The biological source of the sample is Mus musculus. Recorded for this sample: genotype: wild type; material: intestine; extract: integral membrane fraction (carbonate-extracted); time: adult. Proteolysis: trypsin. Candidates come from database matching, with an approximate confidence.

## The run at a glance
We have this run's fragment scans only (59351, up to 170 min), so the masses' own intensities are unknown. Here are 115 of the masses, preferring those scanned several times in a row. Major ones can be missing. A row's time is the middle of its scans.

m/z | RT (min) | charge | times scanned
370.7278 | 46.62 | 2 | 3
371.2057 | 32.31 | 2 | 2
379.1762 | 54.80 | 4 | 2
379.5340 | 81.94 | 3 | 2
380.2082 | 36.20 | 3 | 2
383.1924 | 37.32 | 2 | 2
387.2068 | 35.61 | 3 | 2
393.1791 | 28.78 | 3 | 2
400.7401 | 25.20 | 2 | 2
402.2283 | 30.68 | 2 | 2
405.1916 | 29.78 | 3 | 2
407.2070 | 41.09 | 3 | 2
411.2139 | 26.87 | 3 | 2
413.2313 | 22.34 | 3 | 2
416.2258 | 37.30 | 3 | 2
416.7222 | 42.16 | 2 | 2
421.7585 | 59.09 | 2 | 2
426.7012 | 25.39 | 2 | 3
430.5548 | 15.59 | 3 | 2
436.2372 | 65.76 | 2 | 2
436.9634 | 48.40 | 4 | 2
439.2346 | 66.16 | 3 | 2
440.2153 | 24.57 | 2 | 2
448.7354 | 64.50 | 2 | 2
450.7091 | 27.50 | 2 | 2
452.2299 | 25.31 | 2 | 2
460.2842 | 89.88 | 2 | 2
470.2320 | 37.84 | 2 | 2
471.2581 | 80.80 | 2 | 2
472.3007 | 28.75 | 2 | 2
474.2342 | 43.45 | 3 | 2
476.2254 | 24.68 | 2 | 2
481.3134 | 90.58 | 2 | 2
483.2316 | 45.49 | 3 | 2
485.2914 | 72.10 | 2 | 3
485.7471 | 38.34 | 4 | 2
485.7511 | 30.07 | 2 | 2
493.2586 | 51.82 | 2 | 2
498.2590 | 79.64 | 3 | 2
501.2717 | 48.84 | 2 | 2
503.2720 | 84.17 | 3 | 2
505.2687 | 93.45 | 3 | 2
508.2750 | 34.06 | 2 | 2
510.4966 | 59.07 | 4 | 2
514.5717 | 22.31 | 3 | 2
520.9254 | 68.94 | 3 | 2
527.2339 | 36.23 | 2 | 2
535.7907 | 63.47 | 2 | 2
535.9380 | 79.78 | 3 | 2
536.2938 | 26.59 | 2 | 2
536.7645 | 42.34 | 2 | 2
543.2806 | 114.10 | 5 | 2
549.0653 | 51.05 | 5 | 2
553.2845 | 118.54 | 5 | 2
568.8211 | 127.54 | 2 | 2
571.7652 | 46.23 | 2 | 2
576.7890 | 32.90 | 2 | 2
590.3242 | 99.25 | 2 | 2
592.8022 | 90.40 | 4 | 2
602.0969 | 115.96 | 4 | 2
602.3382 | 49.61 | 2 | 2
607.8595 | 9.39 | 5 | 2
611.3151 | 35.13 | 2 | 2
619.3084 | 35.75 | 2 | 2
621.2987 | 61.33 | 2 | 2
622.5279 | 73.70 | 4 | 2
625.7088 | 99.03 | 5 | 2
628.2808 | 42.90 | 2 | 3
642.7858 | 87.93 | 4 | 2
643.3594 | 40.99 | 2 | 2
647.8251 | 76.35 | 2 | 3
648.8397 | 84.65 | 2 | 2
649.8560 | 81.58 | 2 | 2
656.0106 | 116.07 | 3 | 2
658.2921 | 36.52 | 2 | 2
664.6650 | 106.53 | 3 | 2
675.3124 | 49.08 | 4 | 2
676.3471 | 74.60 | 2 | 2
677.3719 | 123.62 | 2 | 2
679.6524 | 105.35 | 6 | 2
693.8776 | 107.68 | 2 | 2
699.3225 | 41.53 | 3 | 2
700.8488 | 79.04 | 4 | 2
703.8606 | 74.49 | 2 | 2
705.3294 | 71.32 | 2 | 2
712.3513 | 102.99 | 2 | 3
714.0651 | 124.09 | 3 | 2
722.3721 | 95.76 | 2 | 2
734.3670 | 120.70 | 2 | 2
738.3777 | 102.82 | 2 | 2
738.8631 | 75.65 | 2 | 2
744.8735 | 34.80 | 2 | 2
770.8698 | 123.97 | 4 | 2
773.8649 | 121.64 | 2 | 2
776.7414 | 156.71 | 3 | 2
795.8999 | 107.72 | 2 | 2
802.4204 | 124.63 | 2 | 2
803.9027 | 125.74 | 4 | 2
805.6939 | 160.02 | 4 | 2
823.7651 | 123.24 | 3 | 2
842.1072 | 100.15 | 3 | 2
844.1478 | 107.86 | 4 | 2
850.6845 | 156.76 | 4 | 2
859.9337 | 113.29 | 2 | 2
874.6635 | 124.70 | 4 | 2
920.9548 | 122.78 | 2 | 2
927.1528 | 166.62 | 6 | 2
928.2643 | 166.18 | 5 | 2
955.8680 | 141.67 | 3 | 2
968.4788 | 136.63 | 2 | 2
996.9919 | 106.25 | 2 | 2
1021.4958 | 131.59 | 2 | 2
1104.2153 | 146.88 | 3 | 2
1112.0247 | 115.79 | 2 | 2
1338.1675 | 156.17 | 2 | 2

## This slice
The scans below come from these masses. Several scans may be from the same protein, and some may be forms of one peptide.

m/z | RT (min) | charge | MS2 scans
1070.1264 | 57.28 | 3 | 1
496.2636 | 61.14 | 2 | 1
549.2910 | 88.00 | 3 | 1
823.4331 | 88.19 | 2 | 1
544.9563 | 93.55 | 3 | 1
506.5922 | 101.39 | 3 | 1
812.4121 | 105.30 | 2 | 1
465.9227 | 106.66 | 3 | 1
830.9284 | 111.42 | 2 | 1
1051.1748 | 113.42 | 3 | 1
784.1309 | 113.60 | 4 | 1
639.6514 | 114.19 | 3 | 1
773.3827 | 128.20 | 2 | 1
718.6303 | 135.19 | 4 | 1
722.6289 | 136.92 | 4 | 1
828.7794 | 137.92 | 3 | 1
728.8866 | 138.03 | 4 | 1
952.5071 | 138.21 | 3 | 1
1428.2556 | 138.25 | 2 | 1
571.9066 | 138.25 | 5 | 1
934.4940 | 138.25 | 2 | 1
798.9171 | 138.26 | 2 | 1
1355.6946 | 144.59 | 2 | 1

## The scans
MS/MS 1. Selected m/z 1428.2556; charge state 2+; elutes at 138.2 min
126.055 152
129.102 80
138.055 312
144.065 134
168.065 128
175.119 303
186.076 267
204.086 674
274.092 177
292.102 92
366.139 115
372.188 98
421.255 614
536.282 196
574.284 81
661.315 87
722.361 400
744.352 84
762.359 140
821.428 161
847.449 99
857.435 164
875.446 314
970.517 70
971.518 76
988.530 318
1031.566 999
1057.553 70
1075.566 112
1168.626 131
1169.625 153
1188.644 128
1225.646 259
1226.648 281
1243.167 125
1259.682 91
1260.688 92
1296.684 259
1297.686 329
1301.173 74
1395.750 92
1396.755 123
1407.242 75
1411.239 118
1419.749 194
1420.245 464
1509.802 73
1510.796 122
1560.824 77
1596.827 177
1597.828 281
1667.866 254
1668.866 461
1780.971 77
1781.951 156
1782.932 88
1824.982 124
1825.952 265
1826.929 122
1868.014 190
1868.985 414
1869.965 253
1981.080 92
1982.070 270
Assignments:
y1	175.119
b3	372.188
y3	421.255
y4	536.282
b5	574.284
b6	661.315
y5	722.361
b7-H2O	744.352
b7	762.359
y6	821.428
a8	847.449
b8-H2O	857.435
b8	875.446
b9-H2O	970.517
b9-H2O+i	971.518
b9	988.530
y8	1031.566
b10-H2O	1057.553
b10	1075.566
y9	1168.626
y9+i	1169.625
b11	1188.644
y10	1225.646
y10+i	1226.648
b12	1259.682
b12+i	1260.688
y11	1296.684
y11+i	1297.686
y12	1395.750
y12+i	1396.755
p-NH3²⁺	1419.749
p-NH3²⁺+i	1420.245
y13	1509.802
y13+i	1510.796
y14	1596.827
y14+i	1597.828
y15	1667.866
y15+i	1668.866
y18	1981.080
Peptide: KQDTTSTIISIASNVAGHPLVWDFVR
Assignment confidence: high
Protein: Aminopeptidase N (Anpep, P97449)

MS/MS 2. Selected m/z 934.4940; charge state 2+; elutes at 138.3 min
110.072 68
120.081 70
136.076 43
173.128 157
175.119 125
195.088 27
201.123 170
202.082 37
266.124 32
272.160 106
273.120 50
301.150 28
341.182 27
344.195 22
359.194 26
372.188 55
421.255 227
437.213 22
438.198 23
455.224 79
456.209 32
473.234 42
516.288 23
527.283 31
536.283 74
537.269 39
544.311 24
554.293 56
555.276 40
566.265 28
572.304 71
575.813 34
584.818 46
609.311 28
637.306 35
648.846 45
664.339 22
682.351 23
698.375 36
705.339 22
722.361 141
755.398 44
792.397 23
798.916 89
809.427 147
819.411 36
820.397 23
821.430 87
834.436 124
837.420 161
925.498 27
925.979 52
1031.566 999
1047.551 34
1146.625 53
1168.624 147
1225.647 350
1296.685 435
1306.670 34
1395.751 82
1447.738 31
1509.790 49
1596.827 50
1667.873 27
Compared with scan 1, this peptide measures about 987.52 Da lighter. The peaks in common include scan 1's y8, y9, y10, y11, y12, y13, y14 and y15. Moved by the same mass: that scan's b11 to 201.123 (b2 here), b12 to 272.160 (b3 here).
Assignments:
imm. H	110.072
imm. F	120.081
a2	173.128
y1	175.119
int(GH)	195.088
b2	201.123
int(SN)	202.082
int(AGH)	266.124
b3	272.160
int(ASN)	273.120
int(SNV)	301.150
b4-H2O	341.182
b4	359.194
int(ASNV)	372.188
y3	421.255
b5-H2O	455.224
b5-NH3	456.209
b5	473.234
y8²⁺	516.288
y4	536.283
a6	544.311
b6-H2O	554.293
b6-NH3	555.276
b6	572.304
y9-H2O²⁺	575.813
y9²⁺	584.818
y11²⁺	648.846
b8-H2O	682.351
y12²⁺	698.375
y5-NH3	705.339
y5	722.361
y13²⁺	755.398
y14²⁺	798.916
a9	809.427
b9-H2O	819.411
b9-NH3	820.397
y6	821.430
y15²⁺	834.436
b9	837.420
p-NH3²⁺	925.979
y8	1031.566
b11	1047.551
b12	1146.625
y9	1168.624
y10	1225.647
y11	1296.685
y12	1395.751
b14	1447.738
y13	1509.790
y14	1596.827
y15	1667.873
Peptide: SIASNVAGHPLVWDFVR
Assignment confidence: high
Protein: Aminopeptidase N (Anpep, P97449)

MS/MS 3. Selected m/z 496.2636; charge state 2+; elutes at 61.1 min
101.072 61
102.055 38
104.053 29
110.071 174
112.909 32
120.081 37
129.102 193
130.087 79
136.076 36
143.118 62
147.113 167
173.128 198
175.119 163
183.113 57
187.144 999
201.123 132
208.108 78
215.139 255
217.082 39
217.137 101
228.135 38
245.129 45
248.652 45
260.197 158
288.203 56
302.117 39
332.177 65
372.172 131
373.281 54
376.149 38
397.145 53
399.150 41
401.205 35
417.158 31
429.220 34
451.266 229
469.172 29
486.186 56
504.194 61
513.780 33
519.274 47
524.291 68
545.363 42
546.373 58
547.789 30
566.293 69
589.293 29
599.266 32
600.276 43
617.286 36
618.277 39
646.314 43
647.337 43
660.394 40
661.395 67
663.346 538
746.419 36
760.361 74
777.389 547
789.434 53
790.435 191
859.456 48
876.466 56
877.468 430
Assignments:
imm. Y	136.076
y1	175.119
a2	187.144
b2	215.139
int(LN)	228.135
y2	288.203
y5²⁺	332.177
int(PDY)	376.149
y3	451.266
y4	566.293
y5-NH3	646.314
y5	663.346
y6-NH3	760.361
y6	777.389
Peptide: TLNPDYIR
Assignment confidence: high
Protein: Aminopeptidase N (Anpep, P97449)

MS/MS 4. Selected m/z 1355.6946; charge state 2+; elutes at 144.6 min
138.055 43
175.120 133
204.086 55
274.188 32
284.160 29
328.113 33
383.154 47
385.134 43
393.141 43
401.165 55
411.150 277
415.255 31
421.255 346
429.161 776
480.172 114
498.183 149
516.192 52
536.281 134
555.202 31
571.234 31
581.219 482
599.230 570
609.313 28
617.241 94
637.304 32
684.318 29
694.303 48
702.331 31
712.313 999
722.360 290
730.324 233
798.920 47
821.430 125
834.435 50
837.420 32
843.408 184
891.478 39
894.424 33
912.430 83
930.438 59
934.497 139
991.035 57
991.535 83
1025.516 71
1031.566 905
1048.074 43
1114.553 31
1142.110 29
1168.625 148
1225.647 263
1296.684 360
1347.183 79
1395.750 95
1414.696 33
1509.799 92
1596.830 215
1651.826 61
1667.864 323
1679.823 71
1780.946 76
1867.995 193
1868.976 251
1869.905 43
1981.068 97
Against scan 1, the neutral mass is about 145.12 Da lighter. The peaks in common include scan 1's y9, y10, y11, y12, y13, y14, y15 and y18. Shifted by that mass: scan 1's b5 to 429.161 (b4 here), b6 to 516.192 (b5 here), b7 to 617.241 (b6 here), b8 to 730.324 (b7 here), b9 to 843.408 (b8 here).
Assignments:
y1	175.120
y2	274.188
b3	328.113
a4	401.165
b4-H2O	411.150
int(STII)	415.255
y3	421.255
b4	429.161
b5-H2O	498.183
b5	516.192
y4	536.281
b6-H2O	599.230
b6	617.241
a7	702.331
b7-H2O	712.313
y5	722.360
b7	730.324
y14²⁺	798.920
y6	821.430
y15²⁺	834.435
b8	843.408
b9-H2O	912.430
b9	930.438
y18²⁺	991.035
y18²⁺+i	991.535
b10-H2O	1025.516
y8	1031.566
b11	1114.553
y9	1168.625
y10	1225.647
y11	1296.684
p-NH3²⁺	1347.183
y12	1395.750
b14	1414.696
y13	1509.799
y14	1596.830
a17	1651.826
y15	1667.864
b17	1679.823
y16	1780.946
y17	1867.995
y18	1981.068
Peptide: [Gln->pyro-Glu]-QDTTSTIISIASNVAGHPLVWDFVR
Assignment confidence: high
Protein: Aminopeptidase N (Anpep, P97449)

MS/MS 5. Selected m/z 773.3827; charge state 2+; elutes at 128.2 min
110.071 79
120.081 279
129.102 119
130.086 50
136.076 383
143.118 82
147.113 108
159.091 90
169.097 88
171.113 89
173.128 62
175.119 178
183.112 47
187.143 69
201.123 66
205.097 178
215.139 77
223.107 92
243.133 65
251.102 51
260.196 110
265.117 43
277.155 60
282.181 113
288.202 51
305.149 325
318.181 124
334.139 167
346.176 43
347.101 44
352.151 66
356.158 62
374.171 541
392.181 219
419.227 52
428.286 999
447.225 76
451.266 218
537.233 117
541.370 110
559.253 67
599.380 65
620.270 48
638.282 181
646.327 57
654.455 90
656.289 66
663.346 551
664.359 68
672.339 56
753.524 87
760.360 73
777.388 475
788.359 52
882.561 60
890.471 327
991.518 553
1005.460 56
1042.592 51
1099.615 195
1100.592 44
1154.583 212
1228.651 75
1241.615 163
Against scan 3, the neutral mass is about 554.24 Da heavier. Shared peaks include scan 3's y1, y2, y3, y5 and y6.
Assignments:
imm. Y	136.076
int(LS-CO)	173.128
y1	175.119
int(LS-H2O)	183.112
int(TL-CO)	187.143
int(LS)	201.123
int(TL)	215.139
int(SY-CO)	223.107
int(SY)	251.102
int(YT)	265.117
a2	277.155
y2	288.202
b2	305.149
int(SYT-H2O)	334.139
int(SYT)	352.151
b3-H2O	374.171
b3	392.181
y3	451.266
b4-H2O	537.233
b5-H2O	638.282
b5	656.289
y5	663.346
y6-NH3	760.360
y6	777.388
y7	890.471
y8	991.518
y9	1154.583
y10	1241.615
Peptide: [Formyl]-YLSYTLNPDYIR
Assignment confidence: fairly high
Protein: Aminopeptidase N (Anpep, P97449)

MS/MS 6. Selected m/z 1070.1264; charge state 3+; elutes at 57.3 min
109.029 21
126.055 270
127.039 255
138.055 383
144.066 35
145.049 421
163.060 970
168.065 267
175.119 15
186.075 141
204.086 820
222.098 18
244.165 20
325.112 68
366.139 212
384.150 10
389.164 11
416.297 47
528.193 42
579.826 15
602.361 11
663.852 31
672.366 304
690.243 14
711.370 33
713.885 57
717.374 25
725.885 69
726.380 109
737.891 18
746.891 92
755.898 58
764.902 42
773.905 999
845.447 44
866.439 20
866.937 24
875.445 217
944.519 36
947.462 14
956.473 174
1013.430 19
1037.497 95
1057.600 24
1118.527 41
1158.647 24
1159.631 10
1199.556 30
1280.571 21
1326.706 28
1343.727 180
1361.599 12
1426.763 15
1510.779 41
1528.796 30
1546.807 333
Assignments:
HexNAc fragment	138.055
HexNAc fragment	144.066
HexNAc-2H2O	168.065
y1	175.119
HexNAc-H2O	186.075
HexNAc	204.086
HexHexNAc	366.139
y3	416.297
Hex2HexNAc	528.193
y10²⁺	579.826
y5	602.361
Y0²⁺	672.366
Y1²⁺	773.905
y7	845.447
Y2²⁺	875.445
y8	944.519
Y3²⁺	956.473
Y4²⁺	1037.497
y9	1057.600
Y5²⁺	1118.527
y10	1158.647
Y0	1343.727
Y1	1546.807
Peptide: N[Glycan:HexNAc2Hex9]ATLVNEADKLR
Assignment confidence: fairly high
Protein: Aminopeptidase N (Anpep, P97449)

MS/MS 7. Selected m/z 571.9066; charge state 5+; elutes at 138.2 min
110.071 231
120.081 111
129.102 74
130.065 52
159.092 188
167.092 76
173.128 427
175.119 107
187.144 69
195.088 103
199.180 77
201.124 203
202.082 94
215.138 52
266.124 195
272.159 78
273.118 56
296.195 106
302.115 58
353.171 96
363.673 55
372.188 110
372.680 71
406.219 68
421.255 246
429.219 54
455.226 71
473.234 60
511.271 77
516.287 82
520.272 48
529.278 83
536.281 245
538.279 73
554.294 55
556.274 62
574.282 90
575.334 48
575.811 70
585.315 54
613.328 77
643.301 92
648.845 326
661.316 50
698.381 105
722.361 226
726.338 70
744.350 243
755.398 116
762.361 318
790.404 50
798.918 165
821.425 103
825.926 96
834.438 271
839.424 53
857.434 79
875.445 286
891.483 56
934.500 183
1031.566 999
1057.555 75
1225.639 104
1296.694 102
Same neutral mass as scan 1, at another charge and at about the same time. The peaks in common include that scan's y1, y3, y4, y5, y6, y8, y10 and y11.
Assignments:
imm. H	110.071
b2-H2O²⁺	120.081
imm. W	159.092
int(GH-CO)	167.092
int(IS-CO)	173.128
y1	175.119
int(TI-CO)	187.144
int(GH)	195.088
int(IS)	201.124
int(SN)	202.082
int(TI)	215.138
int(AGH)	266.124
int(SIA)	272.159
int(ASN)	273.118
int(WD)	302.115
y5-NH3²⁺	353.171
b3	372.188
b7-H2O²⁺	372.680
y3	421.255
b8-H2O²⁺	429.219
b4-H2O	455.226
b4	473.234
y8²⁺	516.287
b10-H2O²⁺	529.278
y4	536.281
b10²⁺	538.279
b5-H2O	556.274
b5	574.282
y9-H2O²⁺	575.811
y10²⁺	613.328
b6-H2O	643.301
y11²⁺	648.845
b6	661.316
y12²⁺	698.381
y5	722.361
b7-H2O	744.350
y13²⁺	755.398
b7	762.361
y14-NH3²⁺	790.404
y14²⁺	798.918
y6	821.425
y15-NH3²⁺	825.926
y15²⁺	834.438
b8-H2O	857.434
b8	875.445
y8	1031.566
b10-H2O	1057.555
y10	1225.639
y11	1296.694
Peptide: KQDTTSTIISIASNVAGHPLVWDFVR
Assignment confidence: high
Protein: Aminopeptidase N (Anpep, P97449)

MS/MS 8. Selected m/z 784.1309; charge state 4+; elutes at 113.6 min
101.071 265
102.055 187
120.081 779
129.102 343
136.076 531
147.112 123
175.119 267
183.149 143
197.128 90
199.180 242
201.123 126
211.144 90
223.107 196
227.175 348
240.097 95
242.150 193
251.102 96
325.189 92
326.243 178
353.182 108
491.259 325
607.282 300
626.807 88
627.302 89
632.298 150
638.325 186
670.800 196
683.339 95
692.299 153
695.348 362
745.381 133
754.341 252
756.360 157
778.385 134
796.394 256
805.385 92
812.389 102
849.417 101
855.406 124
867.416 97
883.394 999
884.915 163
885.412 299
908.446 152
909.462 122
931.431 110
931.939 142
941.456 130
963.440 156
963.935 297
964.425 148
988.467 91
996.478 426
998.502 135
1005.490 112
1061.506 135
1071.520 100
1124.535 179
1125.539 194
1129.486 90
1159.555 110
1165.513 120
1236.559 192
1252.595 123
Assignments:
imm. Q	101.071
imm. E	102.055
imm. F	120.081
y1	175.119
int(LQ)	242.150
y5	491.259
b5	607.282
b10²⁺	626.807
y6	638.325
b11²⁺	683.339
y7	695.348
b6	754.341
y15²⁺	756.360
y8-H2O	778.385
y8	796.394
y9-H2O	849.417
b7	883.394
y17²⁺	884.915
y17²⁺+i	885.412
y18²⁺	941.456
b8	996.478
y19²⁺	1005.490
b9	1124.535
b19-NH3²⁺	1125.539
y12	1165.513
y13	1236.559
b10	1252.595
Peptide: RFSSEFELQQLEQFKAD[Dehydrated]NSATGFGTGTR
Assignment confidence: low
Competing matches: RFSSEFELQQLEQFKADNS[Dehydrated]ATGFGTGTR - very low; RFSSEFELQQLEQFKADNSAT[Dehydrated]GFGTGTR - very low
Protein: Aminopeptidase N (Anpep, P97449)

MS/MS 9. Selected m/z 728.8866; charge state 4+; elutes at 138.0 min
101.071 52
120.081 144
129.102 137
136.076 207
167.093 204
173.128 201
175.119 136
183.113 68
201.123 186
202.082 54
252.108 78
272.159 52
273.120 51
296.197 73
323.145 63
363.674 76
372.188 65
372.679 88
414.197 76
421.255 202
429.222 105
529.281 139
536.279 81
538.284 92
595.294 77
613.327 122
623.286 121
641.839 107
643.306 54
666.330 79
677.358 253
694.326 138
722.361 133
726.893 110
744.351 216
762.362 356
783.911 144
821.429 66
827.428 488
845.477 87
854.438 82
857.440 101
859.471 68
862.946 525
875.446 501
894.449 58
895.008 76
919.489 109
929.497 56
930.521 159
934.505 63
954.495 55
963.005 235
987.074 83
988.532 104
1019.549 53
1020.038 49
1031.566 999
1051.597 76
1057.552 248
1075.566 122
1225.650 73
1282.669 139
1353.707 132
Relative to scan 1, the neutral mass is about 57.02 Da heavier. Shared peaks include scan 1's b9, b10, y1, y3, y4, y5, y6 and y8. Moved by the same mass: scan 1's y9 to 1225.650, y10 to 1282.669, y11 to 1353.707.
Assignments:
imm. Q	101.071
b2-H2O²⁺	120.081
int(IS-CO)	173.128
y1	175.119
int(IS-H2O)	183.113
int(IS)	201.123
int(SN)	202.082
int(GH[Carbamidomethyl])	252.108
int(SIA)	272.159
int(ASN)	273.120
int(AGH[Carbamidomethyl])	323.145
b3	372.188
b7-H2O²⁺	372.679
y3	421.255
b8-H2O²⁺	429.222
b10-H2O²⁺	529.281
y4	536.279
b10²⁺	538.284
y9²⁺	613.327
y10²⁺	641.839
b6-H2O	643.306
y11²⁺	677.358
y5	722.361
y12²⁺	726.893
b7-H2O	744.351
b7	762.362
y13²⁺	783.911
y6	821.429
y14²⁺	827.428
y15-NH3²⁺	854.438
b8-H2O	857.440
y15²⁺	862.946
b8	875.446
y16²⁺	919.489
y17-NH3²⁺	954.495
y17²⁺	963.005
b9	988.532
y18²⁺	1019.549
y8	1031.566
b10-H2O	1057.552
b10	1075.566
y9	1225.650
y10	1282.669
y11	1353.707
Peptide: KQDTTSTIISIASNVAGH[Carbamidomethyl]PLVWDFVR
Assignment confidence: fairly high
Protein: Aminopeptidase N (Anpep, P97449)

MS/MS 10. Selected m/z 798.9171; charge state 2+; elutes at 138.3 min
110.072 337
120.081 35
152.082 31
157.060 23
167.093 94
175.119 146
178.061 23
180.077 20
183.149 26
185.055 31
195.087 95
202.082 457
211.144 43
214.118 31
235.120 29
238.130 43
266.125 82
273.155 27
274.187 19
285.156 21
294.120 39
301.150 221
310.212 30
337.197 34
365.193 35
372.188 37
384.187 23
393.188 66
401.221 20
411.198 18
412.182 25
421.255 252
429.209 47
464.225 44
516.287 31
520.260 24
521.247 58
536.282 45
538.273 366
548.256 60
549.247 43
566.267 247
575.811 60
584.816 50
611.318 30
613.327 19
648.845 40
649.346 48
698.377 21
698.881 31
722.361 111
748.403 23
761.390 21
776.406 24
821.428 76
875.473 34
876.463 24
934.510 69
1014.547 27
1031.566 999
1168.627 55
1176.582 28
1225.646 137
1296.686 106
Against scan 2, the neutral mass is about 271.15 Da lighter. Recurring here: scan 2's y8, y8²⁺, y9, y9²⁺, y10, y11, y11²⁺ and y12²⁺. Shifted by that mass: scan 2's b5 to 202.082 (b2 here), b6 to 301.150 (b3 here), b9 to 566.267 (b6 here), b11 to 776.406 (b8 here), b12 to 875.473 (b9 here).
Assignments:
imm. H	110.072
imm. F	120.081
int(GH-CO)	167.093
y1	175.119
int(PL-CO)	183.149
b2-NH3	185.055
int(GH)	195.087
b2	202.082
int(PL)	211.144
int(NV)	214.118
int(HP)	235.120
int(AGH)	266.125
a3	273.155
y2	274.187
int(NVA)	285.156
b3	301.150
int(PLV)	310.212
int(VAGH)	365.193
b4	372.188
b5-H2O	411.198
b5-NH3	412.182
y3	421.255
b5	429.209
y8²⁺	516.287
y4	536.282
a6	538.273
b6-H2O	548.256
b6-NH3	549.247
b6	566.267
y9-H2O²⁺	575.811
y9²⁺	584.816
int(PLVWD)	611.318
y10²⁺	613.327
y11²⁺	648.845
y11²⁺+i	649.346
y12²⁺	698.377
y12²⁺+i	698.881
y5	722.361
b8	776.406
y6	821.428
b9	875.473
y7	934.510
y8-NH3	1014.547
y8	1031.566
y9	1168.627
b11	1176.582
y10	1225.646
y11	1296.686
Peptide: SNVAGHPLVWDFVR
Assignment confidence: high
Protein: Aminopeptidase N (Anpep, P97449)

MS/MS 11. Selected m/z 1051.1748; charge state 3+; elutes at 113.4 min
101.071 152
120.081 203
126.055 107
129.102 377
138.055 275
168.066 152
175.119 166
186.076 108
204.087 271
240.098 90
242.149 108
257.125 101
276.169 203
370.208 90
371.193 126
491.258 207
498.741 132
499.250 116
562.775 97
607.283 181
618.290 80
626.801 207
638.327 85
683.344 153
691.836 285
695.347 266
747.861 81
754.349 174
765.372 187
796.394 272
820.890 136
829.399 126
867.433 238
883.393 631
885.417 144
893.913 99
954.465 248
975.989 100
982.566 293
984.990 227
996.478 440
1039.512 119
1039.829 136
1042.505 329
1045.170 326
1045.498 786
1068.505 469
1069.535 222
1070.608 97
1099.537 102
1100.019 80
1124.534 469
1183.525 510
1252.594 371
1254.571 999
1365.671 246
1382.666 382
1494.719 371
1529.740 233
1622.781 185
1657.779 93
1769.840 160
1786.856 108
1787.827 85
Assignments:
imm. Q	101.071
imm. F	120.081
y1	175.119
int(LQ)	242.149
int(QQ)	257.125
y2	276.169
int(LQQ)	370.208
int(ELQ)	371.193
y5	491.258
b8²⁺	498.741
int(ELQQ)	499.250
b9²⁺	562.775
b5	607.283
b10-NH3²⁺	618.290
b10²⁺	626.801
y6	638.327
b11²⁺	683.344
y14²⁺	691.836
y7	695.347
b12²⁺	747.861
b6	754.349
y15²⁺	765.372
y8	796.394
y16-NH3²⁺	820.890
y16²⁺	829.399
y9	867.433
b7	883.393
b14²⁺	885.417
y17²⁺	893.913
y10	954.465
b16-H2O²⁺	975.989
b16²⁺	984.990
b8	996.478
b17²⁺	1042.505
p-H2O³⁺	1045.170
p-NH3³⁺	1045.498
y11	1068.505
b18²⁺	1099.537
b9	1124.534
y12	1183.525
b10	1252.594
y13	1254.571
b11	1365.671
y14	1382.666
b12	1494.719
y15	1529.740
b13	1622.781
y16	1657.779
b14	1769.840
y17	1786.856
Peptide: RFSSEFELQQLEQFKADNSATGFGTGTR
Assignment confidence: high
Protein: Aminopeptidase N (Anpep, P97449)

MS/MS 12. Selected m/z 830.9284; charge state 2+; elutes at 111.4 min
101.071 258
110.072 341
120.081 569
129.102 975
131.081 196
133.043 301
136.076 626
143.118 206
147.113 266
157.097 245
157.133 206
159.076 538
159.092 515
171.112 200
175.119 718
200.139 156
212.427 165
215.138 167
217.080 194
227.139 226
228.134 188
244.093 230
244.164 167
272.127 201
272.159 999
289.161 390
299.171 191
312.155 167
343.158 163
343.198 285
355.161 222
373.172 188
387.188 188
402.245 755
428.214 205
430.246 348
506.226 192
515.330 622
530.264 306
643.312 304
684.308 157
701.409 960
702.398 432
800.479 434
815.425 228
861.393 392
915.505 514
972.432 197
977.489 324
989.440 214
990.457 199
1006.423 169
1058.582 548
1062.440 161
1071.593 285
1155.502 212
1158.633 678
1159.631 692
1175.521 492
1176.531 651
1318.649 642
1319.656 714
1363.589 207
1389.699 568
Assignments:
a2	131.081
imm. C(cam)	133.043
b2	159.076
imm. W	159.092
y1	175.119
int(LN-CO)	200.139
int(LN)	228.134
a3	244.164
int(K[Formyl]D)	272.127
b3	272.159
y2	289.161
b4	343.198
y3	402.245
y4	515.330
y5	701.409
y6	800.479
y7	915.505
y8	1071.593
y9	1158.633
y9+i	1159.631
y10	1318.649
y10+i	1319.656
y11	1389.699
Peptide: SALAC[Carbamidomethyl]SK[Formyl]DVWILNR
Assignment confidence: fairly high
Protein: Aminopeptidase N (Anpep, P97449)

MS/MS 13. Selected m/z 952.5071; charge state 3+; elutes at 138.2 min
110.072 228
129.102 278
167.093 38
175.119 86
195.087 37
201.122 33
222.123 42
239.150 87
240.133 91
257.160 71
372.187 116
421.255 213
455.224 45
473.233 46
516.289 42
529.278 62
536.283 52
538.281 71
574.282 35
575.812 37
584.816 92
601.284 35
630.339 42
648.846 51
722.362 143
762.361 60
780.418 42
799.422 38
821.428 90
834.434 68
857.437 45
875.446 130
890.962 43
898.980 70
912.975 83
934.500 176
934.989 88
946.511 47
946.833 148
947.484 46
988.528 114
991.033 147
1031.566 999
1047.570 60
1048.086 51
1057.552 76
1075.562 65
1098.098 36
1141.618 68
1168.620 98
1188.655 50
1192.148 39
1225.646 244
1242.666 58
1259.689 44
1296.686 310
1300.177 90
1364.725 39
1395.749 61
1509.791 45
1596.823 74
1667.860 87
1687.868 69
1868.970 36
The same neutral mass as scan 1, at another charge and at about the same time. Recurring here: scan 1's y8, y9, y10, y11, y12, y13, y14 and y15.
Assignments:
imm. H	110.072
int(GH-CO)	167.093
y1	175.119
int(GH)	195.087
int(IS)	201.122
b2-H2O	239.150
b2-NH3	240.133
b2	257.160
b3	372.187
y3	421.255
b4-H2O	455.224
b4	473.233
y8²⁺	516.289
b10-H2O²⁺	529.278
y4	536.283
b10²⁺	538.281
b5	574.282
y9-H2O²⁺	575.812
y9²⁺	584.816
b12²⁺	630.339
y11²⁺	648.846
y5	722.362
b7	762.361
b15²⁺	780.418
y6	821.428
y15²⁺	834.434
b8-H2O	857.437
b8	875.446
b18²⁺	912.975
p-H2O³⁺	946.511
p-NH3³⁺	946.833
b9	988.528
y18²⁺	991.033
y8	1031.566
y19²⁺	1047.570
b10-H2O	1057.552
b10	1075.562
y20²⁺	1098.098
y21²⁺	1141.618
y9	1168.620
b11	1188.655
y22²⁺	1192.148
y10	1225.646
y23²⁺	1242.666
b12	1259.689
y11	1296.686
y24²⁺	1300.177
y12	1395.749
y13	1509.791
y14	1596.823
y15	1667.860
b17	1687.868
Peptide: KQDTTSTIISIASNVAGHPLVWDFVR
Assignment confidence: high
Protein: Aminopeptidase N (Anpep, P97449)

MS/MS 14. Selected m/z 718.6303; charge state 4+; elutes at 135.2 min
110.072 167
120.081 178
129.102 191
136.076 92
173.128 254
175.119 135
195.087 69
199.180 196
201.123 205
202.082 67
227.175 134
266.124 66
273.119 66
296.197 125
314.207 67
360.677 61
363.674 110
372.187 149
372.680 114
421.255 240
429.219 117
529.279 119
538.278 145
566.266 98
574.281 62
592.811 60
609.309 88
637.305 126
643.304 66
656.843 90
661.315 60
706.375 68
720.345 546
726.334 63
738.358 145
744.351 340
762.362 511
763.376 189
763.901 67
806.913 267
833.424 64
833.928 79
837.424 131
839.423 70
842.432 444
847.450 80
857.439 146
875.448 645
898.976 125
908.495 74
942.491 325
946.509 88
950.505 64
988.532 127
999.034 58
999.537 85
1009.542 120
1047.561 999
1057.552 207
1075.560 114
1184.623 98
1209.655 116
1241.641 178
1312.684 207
Compared with scan 13, this peptide measures about 15.99 Da heavier. The peaks in common include that scan's b3, b5, b7, b8, b9, b10, y1 and y3. Shifted by that mass, divided by the ion's charge: scan 13's y5 to 738.358, y6 to 837.424, y8 to 1047.561, y9 to 1184.623, y9²⁺ to 592.811.
Assignments:
imm. H	110.072
b2-H2O²⁺	120.081
int(IS-CO)	173.128
y1	175.119
int(GH)	195.087
int(II-CO)	199.180
int(IS)	201.123
int(SN)	202.082
int(II)	227.175
int(AGH)	266.124
int(ASN)	273.119
int(IIS-H2O)	296.197
int(IIS)	314.207
y5-H2O²⁺	360.677
b3	372.187
b7-H2O²⁺	372.680
y3	421.255
b8-H2O²⁺	429.219
b10-H2O²⁺	529.279
b5	574.281
y9²⁺	592.811
b6-H2O	643.304
y11²⁺	656.843
b6	661.315
y12²⁺	706.375
y5-H2O	720.345
y5	738.358
b7-H2O	744.351
b7	762.362
y14²⁺	806.913
y15-H2O²⁺	833.424
y15-NH3²⁺	833.928
y6	837.424
y15²⁺	842.432
a8	847.450
b8-H2O	857.439
b8	875.448
y16²⁺	898.976
y17²⁺	942.491
y7	950.505
b9	988.532
y18²⁺	999.034
y18²⁺+i	999.537
y8	1047.561
b10-H2O	1057.552
b10	1075.560
y9	1184.623
y10	1241.641
y11	1312.684
Peptide: KQDTTSTIISIASNVAGHPLVW[Oxidation]DFVR
Assignment confidence: medium
Protein: Aminopeptidase N (Anpep, P97449), if the peptide is right

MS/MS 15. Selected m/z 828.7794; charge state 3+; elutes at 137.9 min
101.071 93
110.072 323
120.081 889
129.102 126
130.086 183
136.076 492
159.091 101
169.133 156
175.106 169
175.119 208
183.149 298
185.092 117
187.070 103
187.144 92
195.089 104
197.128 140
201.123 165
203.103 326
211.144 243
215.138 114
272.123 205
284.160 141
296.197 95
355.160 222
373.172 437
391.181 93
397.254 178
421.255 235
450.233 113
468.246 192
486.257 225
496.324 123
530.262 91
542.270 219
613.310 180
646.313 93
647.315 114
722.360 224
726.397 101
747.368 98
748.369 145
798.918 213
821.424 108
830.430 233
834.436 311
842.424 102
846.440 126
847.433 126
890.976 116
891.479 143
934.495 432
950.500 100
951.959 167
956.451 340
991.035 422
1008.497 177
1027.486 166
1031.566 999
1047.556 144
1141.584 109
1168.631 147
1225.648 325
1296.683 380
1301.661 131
Compared with scan 7, the neutral mass is about 371.18 Da lighter. The peaks in common include scan 7's y3, y5, y6, y8, y10, y11, y14²⁺ and y15²⁺. Moved by the same mass: scan 7's b5 to 203.103 (b2 here), b7 to 391.181 (b4 here).
Assignments:
imm. H	110.072
imm. F	120.081
imm. W	159.091
a2	175.106
y1	175.119
int(PL-CO)	183.149
b2-H2O	185.092
int(TI-CO)	187.144
int(GH)	195.089
int(TI-H2O)	197.128
int(IS)	201.123
b2	203.103
int(PL)	211.144
int(TI)	215.138
b3-H2O	272.123
b4-H2O	373.172
b4	391.181
y3	421.255
b5-H2O	486.257
y5	722.360
y14²⁺	798.918
y6	821.424
y15²⁺	834.436
y16²⁺	890.976
y16²⁺+i	891.479
y17²⁺	934.495
y18²⁺	991.035
y8	1031.566
y9	1168.631
y10	1225.648
y11	1296.683
Peptide: TTSTIISIASNVAGHPLVWDFVR
Assignment confidence: high
Protein: Aminopeptidase N (Anpep, P97449)

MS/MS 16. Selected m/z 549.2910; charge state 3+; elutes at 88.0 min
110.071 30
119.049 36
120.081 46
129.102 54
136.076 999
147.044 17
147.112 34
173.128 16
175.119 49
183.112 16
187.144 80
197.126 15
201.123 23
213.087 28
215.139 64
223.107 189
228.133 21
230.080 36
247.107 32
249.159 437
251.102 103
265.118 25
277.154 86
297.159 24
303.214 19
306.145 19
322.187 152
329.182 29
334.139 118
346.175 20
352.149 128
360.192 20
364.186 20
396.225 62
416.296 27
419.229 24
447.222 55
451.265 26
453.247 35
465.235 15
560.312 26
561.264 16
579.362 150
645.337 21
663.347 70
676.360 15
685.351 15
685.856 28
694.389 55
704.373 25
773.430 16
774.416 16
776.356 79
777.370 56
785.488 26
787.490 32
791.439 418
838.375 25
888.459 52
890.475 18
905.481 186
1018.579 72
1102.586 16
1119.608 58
Assignments:
y1-H2O	129.102
imm. Y	136.076
y1	147.112
int(LS-CO)	173.128
int(LS-H2O)	183.112
int(TL-CO)	187.144
int(TL-H2O)	197.126
int(LS)	201.123
int(PD)	213.087
int(TL)	215.139
int(SY-CO)	223.107
int(LN)	228.133
int(YT-H2O)	247.107
a2	249.159
int(SY)	251.102
int(YT)	265.118
b2	277.154
y2	303.214
int(TLN)	329.182
int(SYT-H2O)	334.139
b3-H2O	346.175
int(SYT)	352.149
b3	364.186
y6²⁺	396.225
y3	416.296
y7²⁺	453.247
int(LSYT)	465.235
y9²⁺	560.312
y4	579.362
int(PDYIR)	645.337
y11-H2O²⁺	676.360
y11²⁺	685.351
y5	694.389
y6-H2O	773.430
y6-NH3	774.416
y6	791.439
y7-NH3	888.459
y7	905.481
y8	1018.579
y9-NH3	1102.586
y9	1119.608
Peptide: YLSYTLNPDYIRK
Assignment confidence: high
Protein: Aminopeptidase N (Anpep, P97449)

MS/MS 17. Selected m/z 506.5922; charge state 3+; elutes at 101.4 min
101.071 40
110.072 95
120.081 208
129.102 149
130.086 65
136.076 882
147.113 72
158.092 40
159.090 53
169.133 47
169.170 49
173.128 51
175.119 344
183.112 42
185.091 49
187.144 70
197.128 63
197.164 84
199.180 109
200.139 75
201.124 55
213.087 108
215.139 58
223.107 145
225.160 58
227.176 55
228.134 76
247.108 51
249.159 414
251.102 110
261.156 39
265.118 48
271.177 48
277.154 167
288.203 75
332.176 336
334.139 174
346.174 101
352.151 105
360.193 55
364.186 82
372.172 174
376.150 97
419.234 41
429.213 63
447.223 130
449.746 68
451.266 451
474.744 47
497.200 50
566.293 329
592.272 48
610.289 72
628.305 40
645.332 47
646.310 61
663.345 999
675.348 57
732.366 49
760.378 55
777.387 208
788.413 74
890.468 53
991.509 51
Compared with scan 5, the neutral mass is about 28.00 Da lighter. Recurring here: that scan's y1, y2, y3, y5, y6 and y7. Moved by the same mass: that scan's b2 to 277.154, b3 to 364.186.
Assignments:
imm. Y	136.076
y1-NH3	158.092
int(LS-CO)	173.128
y1	175.119
int(LS-H2O)	183.112
int(PD-CO)	185.091
int(TL-CO)	187.144
int(TL-H2O)	197.128
int(LN-CO)	200.139
int(LS)	201.124
int(PD)	213.087
int(TL)	215.139
int(SY-CO)	223.107
int(LN)	228.134
int(YT-H2O)	247.108
a2	249.159
int(SY)	251.102
int(YT)	265.118
y2-NH3	271.177
b2	277.154
y2	288.203
y5²⁺	332.176
int(SYT-H2O)	334.139
b3-H2O	346.174
int(SYT)	352.151
b3	364.186
int(PDY)	376.150
y3	451.266
y4	566.293
b5-H2O	610.289
y5-H2O	645.332
y5	663.345
y6	777.387
y7	890.468
Peptide: YLSYTLNPDYIR
Assignment confidence: high
Protein: Aminopeptidase N (Anpep, P97449)

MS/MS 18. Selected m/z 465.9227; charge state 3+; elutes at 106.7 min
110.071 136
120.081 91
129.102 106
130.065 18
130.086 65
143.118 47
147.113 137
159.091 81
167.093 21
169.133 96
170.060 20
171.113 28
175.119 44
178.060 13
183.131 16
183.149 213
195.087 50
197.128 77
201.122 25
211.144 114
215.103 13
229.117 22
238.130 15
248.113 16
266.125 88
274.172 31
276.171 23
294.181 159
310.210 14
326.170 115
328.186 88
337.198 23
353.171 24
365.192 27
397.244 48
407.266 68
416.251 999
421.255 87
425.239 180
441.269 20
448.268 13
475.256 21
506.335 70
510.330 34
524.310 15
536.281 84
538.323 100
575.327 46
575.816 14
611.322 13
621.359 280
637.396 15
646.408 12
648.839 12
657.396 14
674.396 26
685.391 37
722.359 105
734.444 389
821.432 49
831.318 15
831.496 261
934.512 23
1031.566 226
Compared with scan 10, this peptide measures about 201.07 Da lighter. The peaks in common include that scan's y1, y3, y4, y5, y6, y7, y8 and y11²⁺. Shifted by that mass: scan 10's b4 to 171.113 (b2 here), b6 to 365.192 (b4 here), b8 to 575.327 (b6 here), b9 to 674.396 (b7 here).
Assignments:
imm. H	110.071
imm. F	120.081
a2	143.118
imm. W	159.091
b2	171.113
y1	175.119
int(AGH)	266.125
int(PLV)	310.210
a4	337.198
y5-NH3²⁺	353.171
b4	365.192
y3	421.255
y4	536.281
b6	575.327
y9-H2O²⁺	575.816
b11²⁺	611.322
y11²⁺	648.839
b7	674.396
y5	722.359
y6	821.432
y7	934.512
y8	1031.566
Peptide: VAGHPLVWDFVR
Assignment confidence: high
Protein: Aminopeptidase N (Anpep, P97449)

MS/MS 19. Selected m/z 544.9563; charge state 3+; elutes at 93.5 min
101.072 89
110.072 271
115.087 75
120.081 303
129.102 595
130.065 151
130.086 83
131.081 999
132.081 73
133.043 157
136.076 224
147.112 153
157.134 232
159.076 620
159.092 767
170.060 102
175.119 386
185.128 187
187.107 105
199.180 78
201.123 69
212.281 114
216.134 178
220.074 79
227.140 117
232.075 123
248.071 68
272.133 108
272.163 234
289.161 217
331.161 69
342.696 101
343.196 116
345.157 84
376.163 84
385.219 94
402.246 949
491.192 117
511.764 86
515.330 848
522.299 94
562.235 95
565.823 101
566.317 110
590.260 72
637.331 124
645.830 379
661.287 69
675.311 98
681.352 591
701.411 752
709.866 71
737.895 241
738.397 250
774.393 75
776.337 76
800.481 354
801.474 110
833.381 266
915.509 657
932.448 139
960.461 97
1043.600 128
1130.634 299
Relative to scan 12, the neutral mass is about 28.00 Da lighter. Recurring here: that scan's b4, y1, y2, y3, y4, y5, y6 and y7. Shifted by that mass: that scan's y8 to 1043.600, y9 to 1130.634.
Assignments:
a2	131.081
imm. C(cam)	133.043
int(AL-CO)	157.134
b2	159.076
imm. W	159.092
y1	175.119
int(AL)	185.128
int(SK)	216.134
int(C[Carbamidomethyl]S-CO)	220.074
int(AC[Carbamidomethyl])	232.075
int(C[Carbamidomethyl]S)	248.071
y2-NH3	272.133
b3	272.163
y2	289.161
int(SKD)	331.161
y5-NH3²⁺	342.696
b4	343.196
int(LAC[Carbamidomethyl])	345.157
int(C[Carbamidomethyl]SK)	376.163
y3-NH3	385.219
y3	402.246
int(C[Carbamidomethyl]SKD)	491.192
y4	515.330
y8²⁺	522.299
y9²⁺	565.823
b6	590.260
y10²⁺	645.830
y11²⁺	681.352
y5	701.411
y12²⁺	737.895
y12²⁺+i	738.397
y6	800.481
b8	833.381
y7	915.509
b9	932.448
y8	1043.600
y9	1130.634
Peptide: SALAC[Carbamidomethyl]SKDVWILNR
Assignment confidence: high
Protein: Aminopeptidase N (Anpep, P97449)

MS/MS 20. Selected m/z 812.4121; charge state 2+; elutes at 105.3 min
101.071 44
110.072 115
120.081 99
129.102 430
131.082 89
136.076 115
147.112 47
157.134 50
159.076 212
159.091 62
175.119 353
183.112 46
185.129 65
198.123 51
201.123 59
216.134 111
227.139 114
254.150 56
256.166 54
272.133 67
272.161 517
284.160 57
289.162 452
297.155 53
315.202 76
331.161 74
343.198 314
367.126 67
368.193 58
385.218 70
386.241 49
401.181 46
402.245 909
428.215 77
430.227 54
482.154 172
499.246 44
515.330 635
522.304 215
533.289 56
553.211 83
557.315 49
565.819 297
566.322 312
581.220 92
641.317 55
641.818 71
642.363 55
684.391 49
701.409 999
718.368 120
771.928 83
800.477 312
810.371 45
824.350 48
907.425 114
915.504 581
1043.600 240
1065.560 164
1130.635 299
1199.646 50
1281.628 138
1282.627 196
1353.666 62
Relative to scan 19, the neutral mass is about 9.04 Da lighter. Recurring here: scan 19's y4, y5, y6, y7, y8, y8²⁺, y9 and y9²⁺. Moved by the same mass, divided by the ion's charge: that scan's b6 to 581.220, b8 to 824.350, y10²⁺ to 641.317.
Assignments:
a2	131.082
int(AL-CO)	157.134
b2	159.076
imm. W	159.091
y1	175.119
int(AL)	185.129
int(SK-H2O)	198.123
int(SK)	216.134
b3-H2O	254.150
int(ALA)	256.166
y2-NH3	272.133
b3	272.161
y2	289.162
a4	315.202
int(SKD)	331.161
b4	343.198
int(C[Trioxidation]SK)	367.126
y3-NH3	385.218
int(DVW)	401.181
y3	402.245
int(SKDV)	430.227
int(C[Trioxidation]SKD)	482.154
y4	515.330
y8²⁺	522.304
y9²⁺	565.819
y9²⁺+i	566.322
b6	581.220
y10²⁺	641.317
y10²⁺+i	641.818
y5	701.409
y6	800.477
b8	824.350
y7	915.504
y8	1043.600
y9	1130.635
y10	1281.628
y10+i	1282.627
Peptide: SALAC[Trioxidation]SKDVWILNR
Assignment confidence: fairly high
Protein: Aminopeptidase N (Anpep, P97449)

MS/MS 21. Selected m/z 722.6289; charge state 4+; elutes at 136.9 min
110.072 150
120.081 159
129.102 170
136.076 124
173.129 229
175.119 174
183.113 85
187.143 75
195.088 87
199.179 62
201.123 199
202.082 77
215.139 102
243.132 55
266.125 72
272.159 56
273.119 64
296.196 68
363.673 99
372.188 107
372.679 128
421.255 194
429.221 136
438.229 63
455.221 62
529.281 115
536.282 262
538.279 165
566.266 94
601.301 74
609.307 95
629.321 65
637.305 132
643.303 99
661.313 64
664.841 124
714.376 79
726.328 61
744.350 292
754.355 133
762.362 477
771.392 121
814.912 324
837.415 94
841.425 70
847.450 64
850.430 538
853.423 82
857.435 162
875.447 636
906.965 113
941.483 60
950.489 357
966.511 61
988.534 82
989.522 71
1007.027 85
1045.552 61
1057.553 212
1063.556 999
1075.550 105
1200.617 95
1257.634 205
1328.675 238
Against scan 9, the neutral mass is about 25.03 Da lighter. The peaks in common include scan 9's b3, b7, b8, b9, b10²⁺, y1, y3 and y4. Shifted by that mass, divided by the ion's charge: that scan's y9 to 1200.617, y10 to 1257.634, y10²⁺ to 629.321, y11 to 1328.675, y11²⁺ to 664.841.
Assignments:
imm. H	110.072
b2-H2O²⁺	120.081
int(IS-CO)	173.129
y1	175.119
int(IS-H2O)	183.113
int(TI-CO)	187.143
int(GH)	195.088
int(IS)	201.123
int(SN)	202.082
int(TI)	215.139
int(AGH)	266.125
int(SIA)	272.159
int(ASN)	273.119
b3	372.188
b7-H2O²⁺	372.679
y3	421.255
b8-H2O²⁺	429.221
b8²⁺	438.229
b4-H2O	455.221
b10-H2O²⁺	529.281
y4	536.282
b10²⁺	538.279
y10²⁺	629.321
b6-H2O	643.303
b6	661.313
y11²⁺	664.841
y12²⁺	714.376
b7-H2O	744.350
y5	754.355
b7	762.362
y13²⁺	771.392
y14²⁺	814.912
y15-H2O²⁺	841.425
a8	847.450
y15²⁺	850.430
y6	853.423
b8-H2O	857.435
b8	875.447
y16²⁺	906.965
y17-H2O²⁺	941.483
y17²⁺	950.489
y7	966.511
b9	988.534
y18²⁺	1007.027
y8-H2O	1045.552
b10-H2O	1057.553
y8	1063.556
y9	1200.617
y10	1257.634
y11	1328.675
Peptide: KQDTTSTIISIASNVAGHPLVW[Dioxidation]DFVR
Assignment confidence: fairly high
Protein: Aminopeptidase N (Anpep, P97449)

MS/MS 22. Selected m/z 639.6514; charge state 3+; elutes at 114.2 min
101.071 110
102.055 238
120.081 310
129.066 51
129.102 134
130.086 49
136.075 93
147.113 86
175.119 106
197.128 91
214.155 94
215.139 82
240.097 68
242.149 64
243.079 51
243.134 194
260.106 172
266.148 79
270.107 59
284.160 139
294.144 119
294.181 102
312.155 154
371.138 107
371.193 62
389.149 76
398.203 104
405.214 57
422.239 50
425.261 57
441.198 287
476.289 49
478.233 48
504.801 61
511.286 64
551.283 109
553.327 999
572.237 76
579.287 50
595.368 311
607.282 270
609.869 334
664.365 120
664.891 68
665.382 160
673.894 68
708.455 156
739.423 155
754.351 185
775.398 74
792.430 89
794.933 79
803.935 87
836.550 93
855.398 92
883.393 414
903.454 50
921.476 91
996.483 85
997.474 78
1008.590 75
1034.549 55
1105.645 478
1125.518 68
Relative to scan 11, the neutral mass is about 1234.57 Da lighter. Recurring here: scan 11's b5, b6, b7 and b8.
Assignments:
imm. Q	101.071
imm. E	102.055
imm. F	120.081
y1-H2O	129.102
y1-NH3	130.086
y1	147.113
y2	294.181
int(LQ[Deamidated]Q)	371.193
y3-NH3	405.214
y3	422.239
y4	551.283
a5	579.287
b5	607.282
y5	664.365
b6	754.351
y6-NH3	775.398
y6	792.430
a7	855.398
b7	883.393
y7-H2O	903.454
y7	921.476
b8	996.483
y8	1034.549
b9	1125.518
Peptide: RFSSEFELQ[Deamidated]QLEQFK
Assignment confidence: high
Protein: Aminopeptidase N (Anpep, P97449)

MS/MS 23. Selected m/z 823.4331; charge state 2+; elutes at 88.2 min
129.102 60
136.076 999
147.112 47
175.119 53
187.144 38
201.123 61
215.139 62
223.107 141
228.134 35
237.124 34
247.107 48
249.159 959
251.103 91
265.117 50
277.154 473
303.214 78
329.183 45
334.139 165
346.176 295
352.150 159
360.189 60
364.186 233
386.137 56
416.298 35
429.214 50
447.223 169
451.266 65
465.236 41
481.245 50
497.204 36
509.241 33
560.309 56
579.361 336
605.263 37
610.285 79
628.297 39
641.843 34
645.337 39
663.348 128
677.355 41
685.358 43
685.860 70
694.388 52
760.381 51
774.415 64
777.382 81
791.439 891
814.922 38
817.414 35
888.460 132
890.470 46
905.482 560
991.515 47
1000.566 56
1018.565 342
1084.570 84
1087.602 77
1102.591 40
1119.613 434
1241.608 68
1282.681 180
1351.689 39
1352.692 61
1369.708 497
The same neutral mass as scan 16, at another charge and at about the same time. Shared peaks include that scan's y4, y5, y6, y7, y8, y9, y9²⁺ and y11²⁺.
Assignments:
y1-H2O	129.102
imm. Y	136.076
y1	147.112
int(TL-CO)	187.144
int(LS)	201.123
int(TL)	215.139
int(SY-CO)	223.107
int(LN)	228.134
int(YT-CO)	237.124
int(YT-H2O)	247.107
a2	249.159
int(SY)	251.103
int(YT)	265.117
b2	277.154
y2	303.214
int(TLN)	329.183
int(SYT-H2O)	334.139
b3-H2O	346.176
int(SYT)	352.150
b3	364.186
y3	416.298
int(LSYT)	465.236
b4-H2O	509.241
y9²⁺	560.309
y4	579.361
b5-H2O	610.285
b5	628.297
y10²⁺	641.843
int(PDYIR)	645.337
y5-NH3	677.355
y11²⁺	685.358
y11²⁺+i	685.860
y5	694.388
y6-NH3	774.415
y6	791.439
p-NH3²⁺	814.922
y7-NH3	888.460
y7	905.482
y8	1018.565
y9-NH3	1102.591
y9	1119.613
y10	1282.681
y11-H2O	1351.689
y11-NH3	1352.692
y11	1369.708
Peptide: YLSYTLNPDYIRK
Assignment confidence: high
Protein: Aminopeptidase N (Anpep, P97449)

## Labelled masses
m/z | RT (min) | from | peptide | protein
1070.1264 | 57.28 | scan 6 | N[Glycan:HexNAc2Hex9]ATLVNEADKLR | Anpep
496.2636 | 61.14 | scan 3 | TLNPDYIR | Anpep
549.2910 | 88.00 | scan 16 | YLSYTLNPDYIRK | Anpep
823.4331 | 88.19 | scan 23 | YLSYTLNPDYIRK | Anpep
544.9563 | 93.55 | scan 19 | SALAC[Carbamidomethyl]SKDVWILNR | Anpep
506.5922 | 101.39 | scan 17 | YLSYTLNPDYIR | Anpep
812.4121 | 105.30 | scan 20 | SALAC[Trioxidation]SKDVWILNR | Anpep
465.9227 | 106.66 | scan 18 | VAGHPLVWDFVR | Anpep
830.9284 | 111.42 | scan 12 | SALAC[Carbamidomethyl]SK[Formyl]DVWILNR | Anpep
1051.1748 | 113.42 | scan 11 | RFSSEFELQQLEQFKADNSATGFGTGTR | Anpep
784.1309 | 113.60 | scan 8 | RFSSEFELQQLEQFKAD[Dehydrated]NSATGFGTGTR (site uncertain) | Anpep
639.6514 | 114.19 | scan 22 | RFSSEFELQ[Deamidated]QLEQFK | Anpep
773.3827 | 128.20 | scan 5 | [Formyl]-YLSYTLNPDYIR | Anpep
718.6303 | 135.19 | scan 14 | KQDTTSTIISIASNVAGHPLVW[Oxidation]DFVR (uncertain) | Anpep, if the peptide is right
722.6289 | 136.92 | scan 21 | KQDTTSTIISIASNVAGHPLVW[Dioxidation]DFVR | Anpep
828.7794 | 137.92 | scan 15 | TTSTIISIASNVAGHPLVWDFVR | Anpep
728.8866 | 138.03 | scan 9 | KQDTTSTIISIASNVAGH[Carbamidomethyl]PLVWDFVR | Anpep
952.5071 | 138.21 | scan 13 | KQDTTSTIISIASNVAGHPLVWDFVR | Anpep
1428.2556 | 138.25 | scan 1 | KQDTTSTIISIASNVAGHPLVWDFVR | Anpep
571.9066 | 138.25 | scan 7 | KQDTTSTIISIASNVAGHPLVWDFVR | Anpep
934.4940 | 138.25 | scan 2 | SIASNVAGHPLVWDFVR | Anpep
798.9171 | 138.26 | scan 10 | SNVAGHPLVWDFVR | Anpep
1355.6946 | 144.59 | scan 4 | [Gln->pyro-Glu]-QDTTSTIISIASNVAGHPLVWDFVR | Anpep

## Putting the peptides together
- Scans 1, 2, 3, 4, 5, 6, 7, 8, 9, 10, 11, 12, 13, 15, 16, 17, 18, 19, 20, 21, 22 and 23: 13 peptides of Aminopeptidase N (Anpep, P97449). These scans cover residues 817-880 and 907-934 of its 966 residues. Scan 14 may belong here too.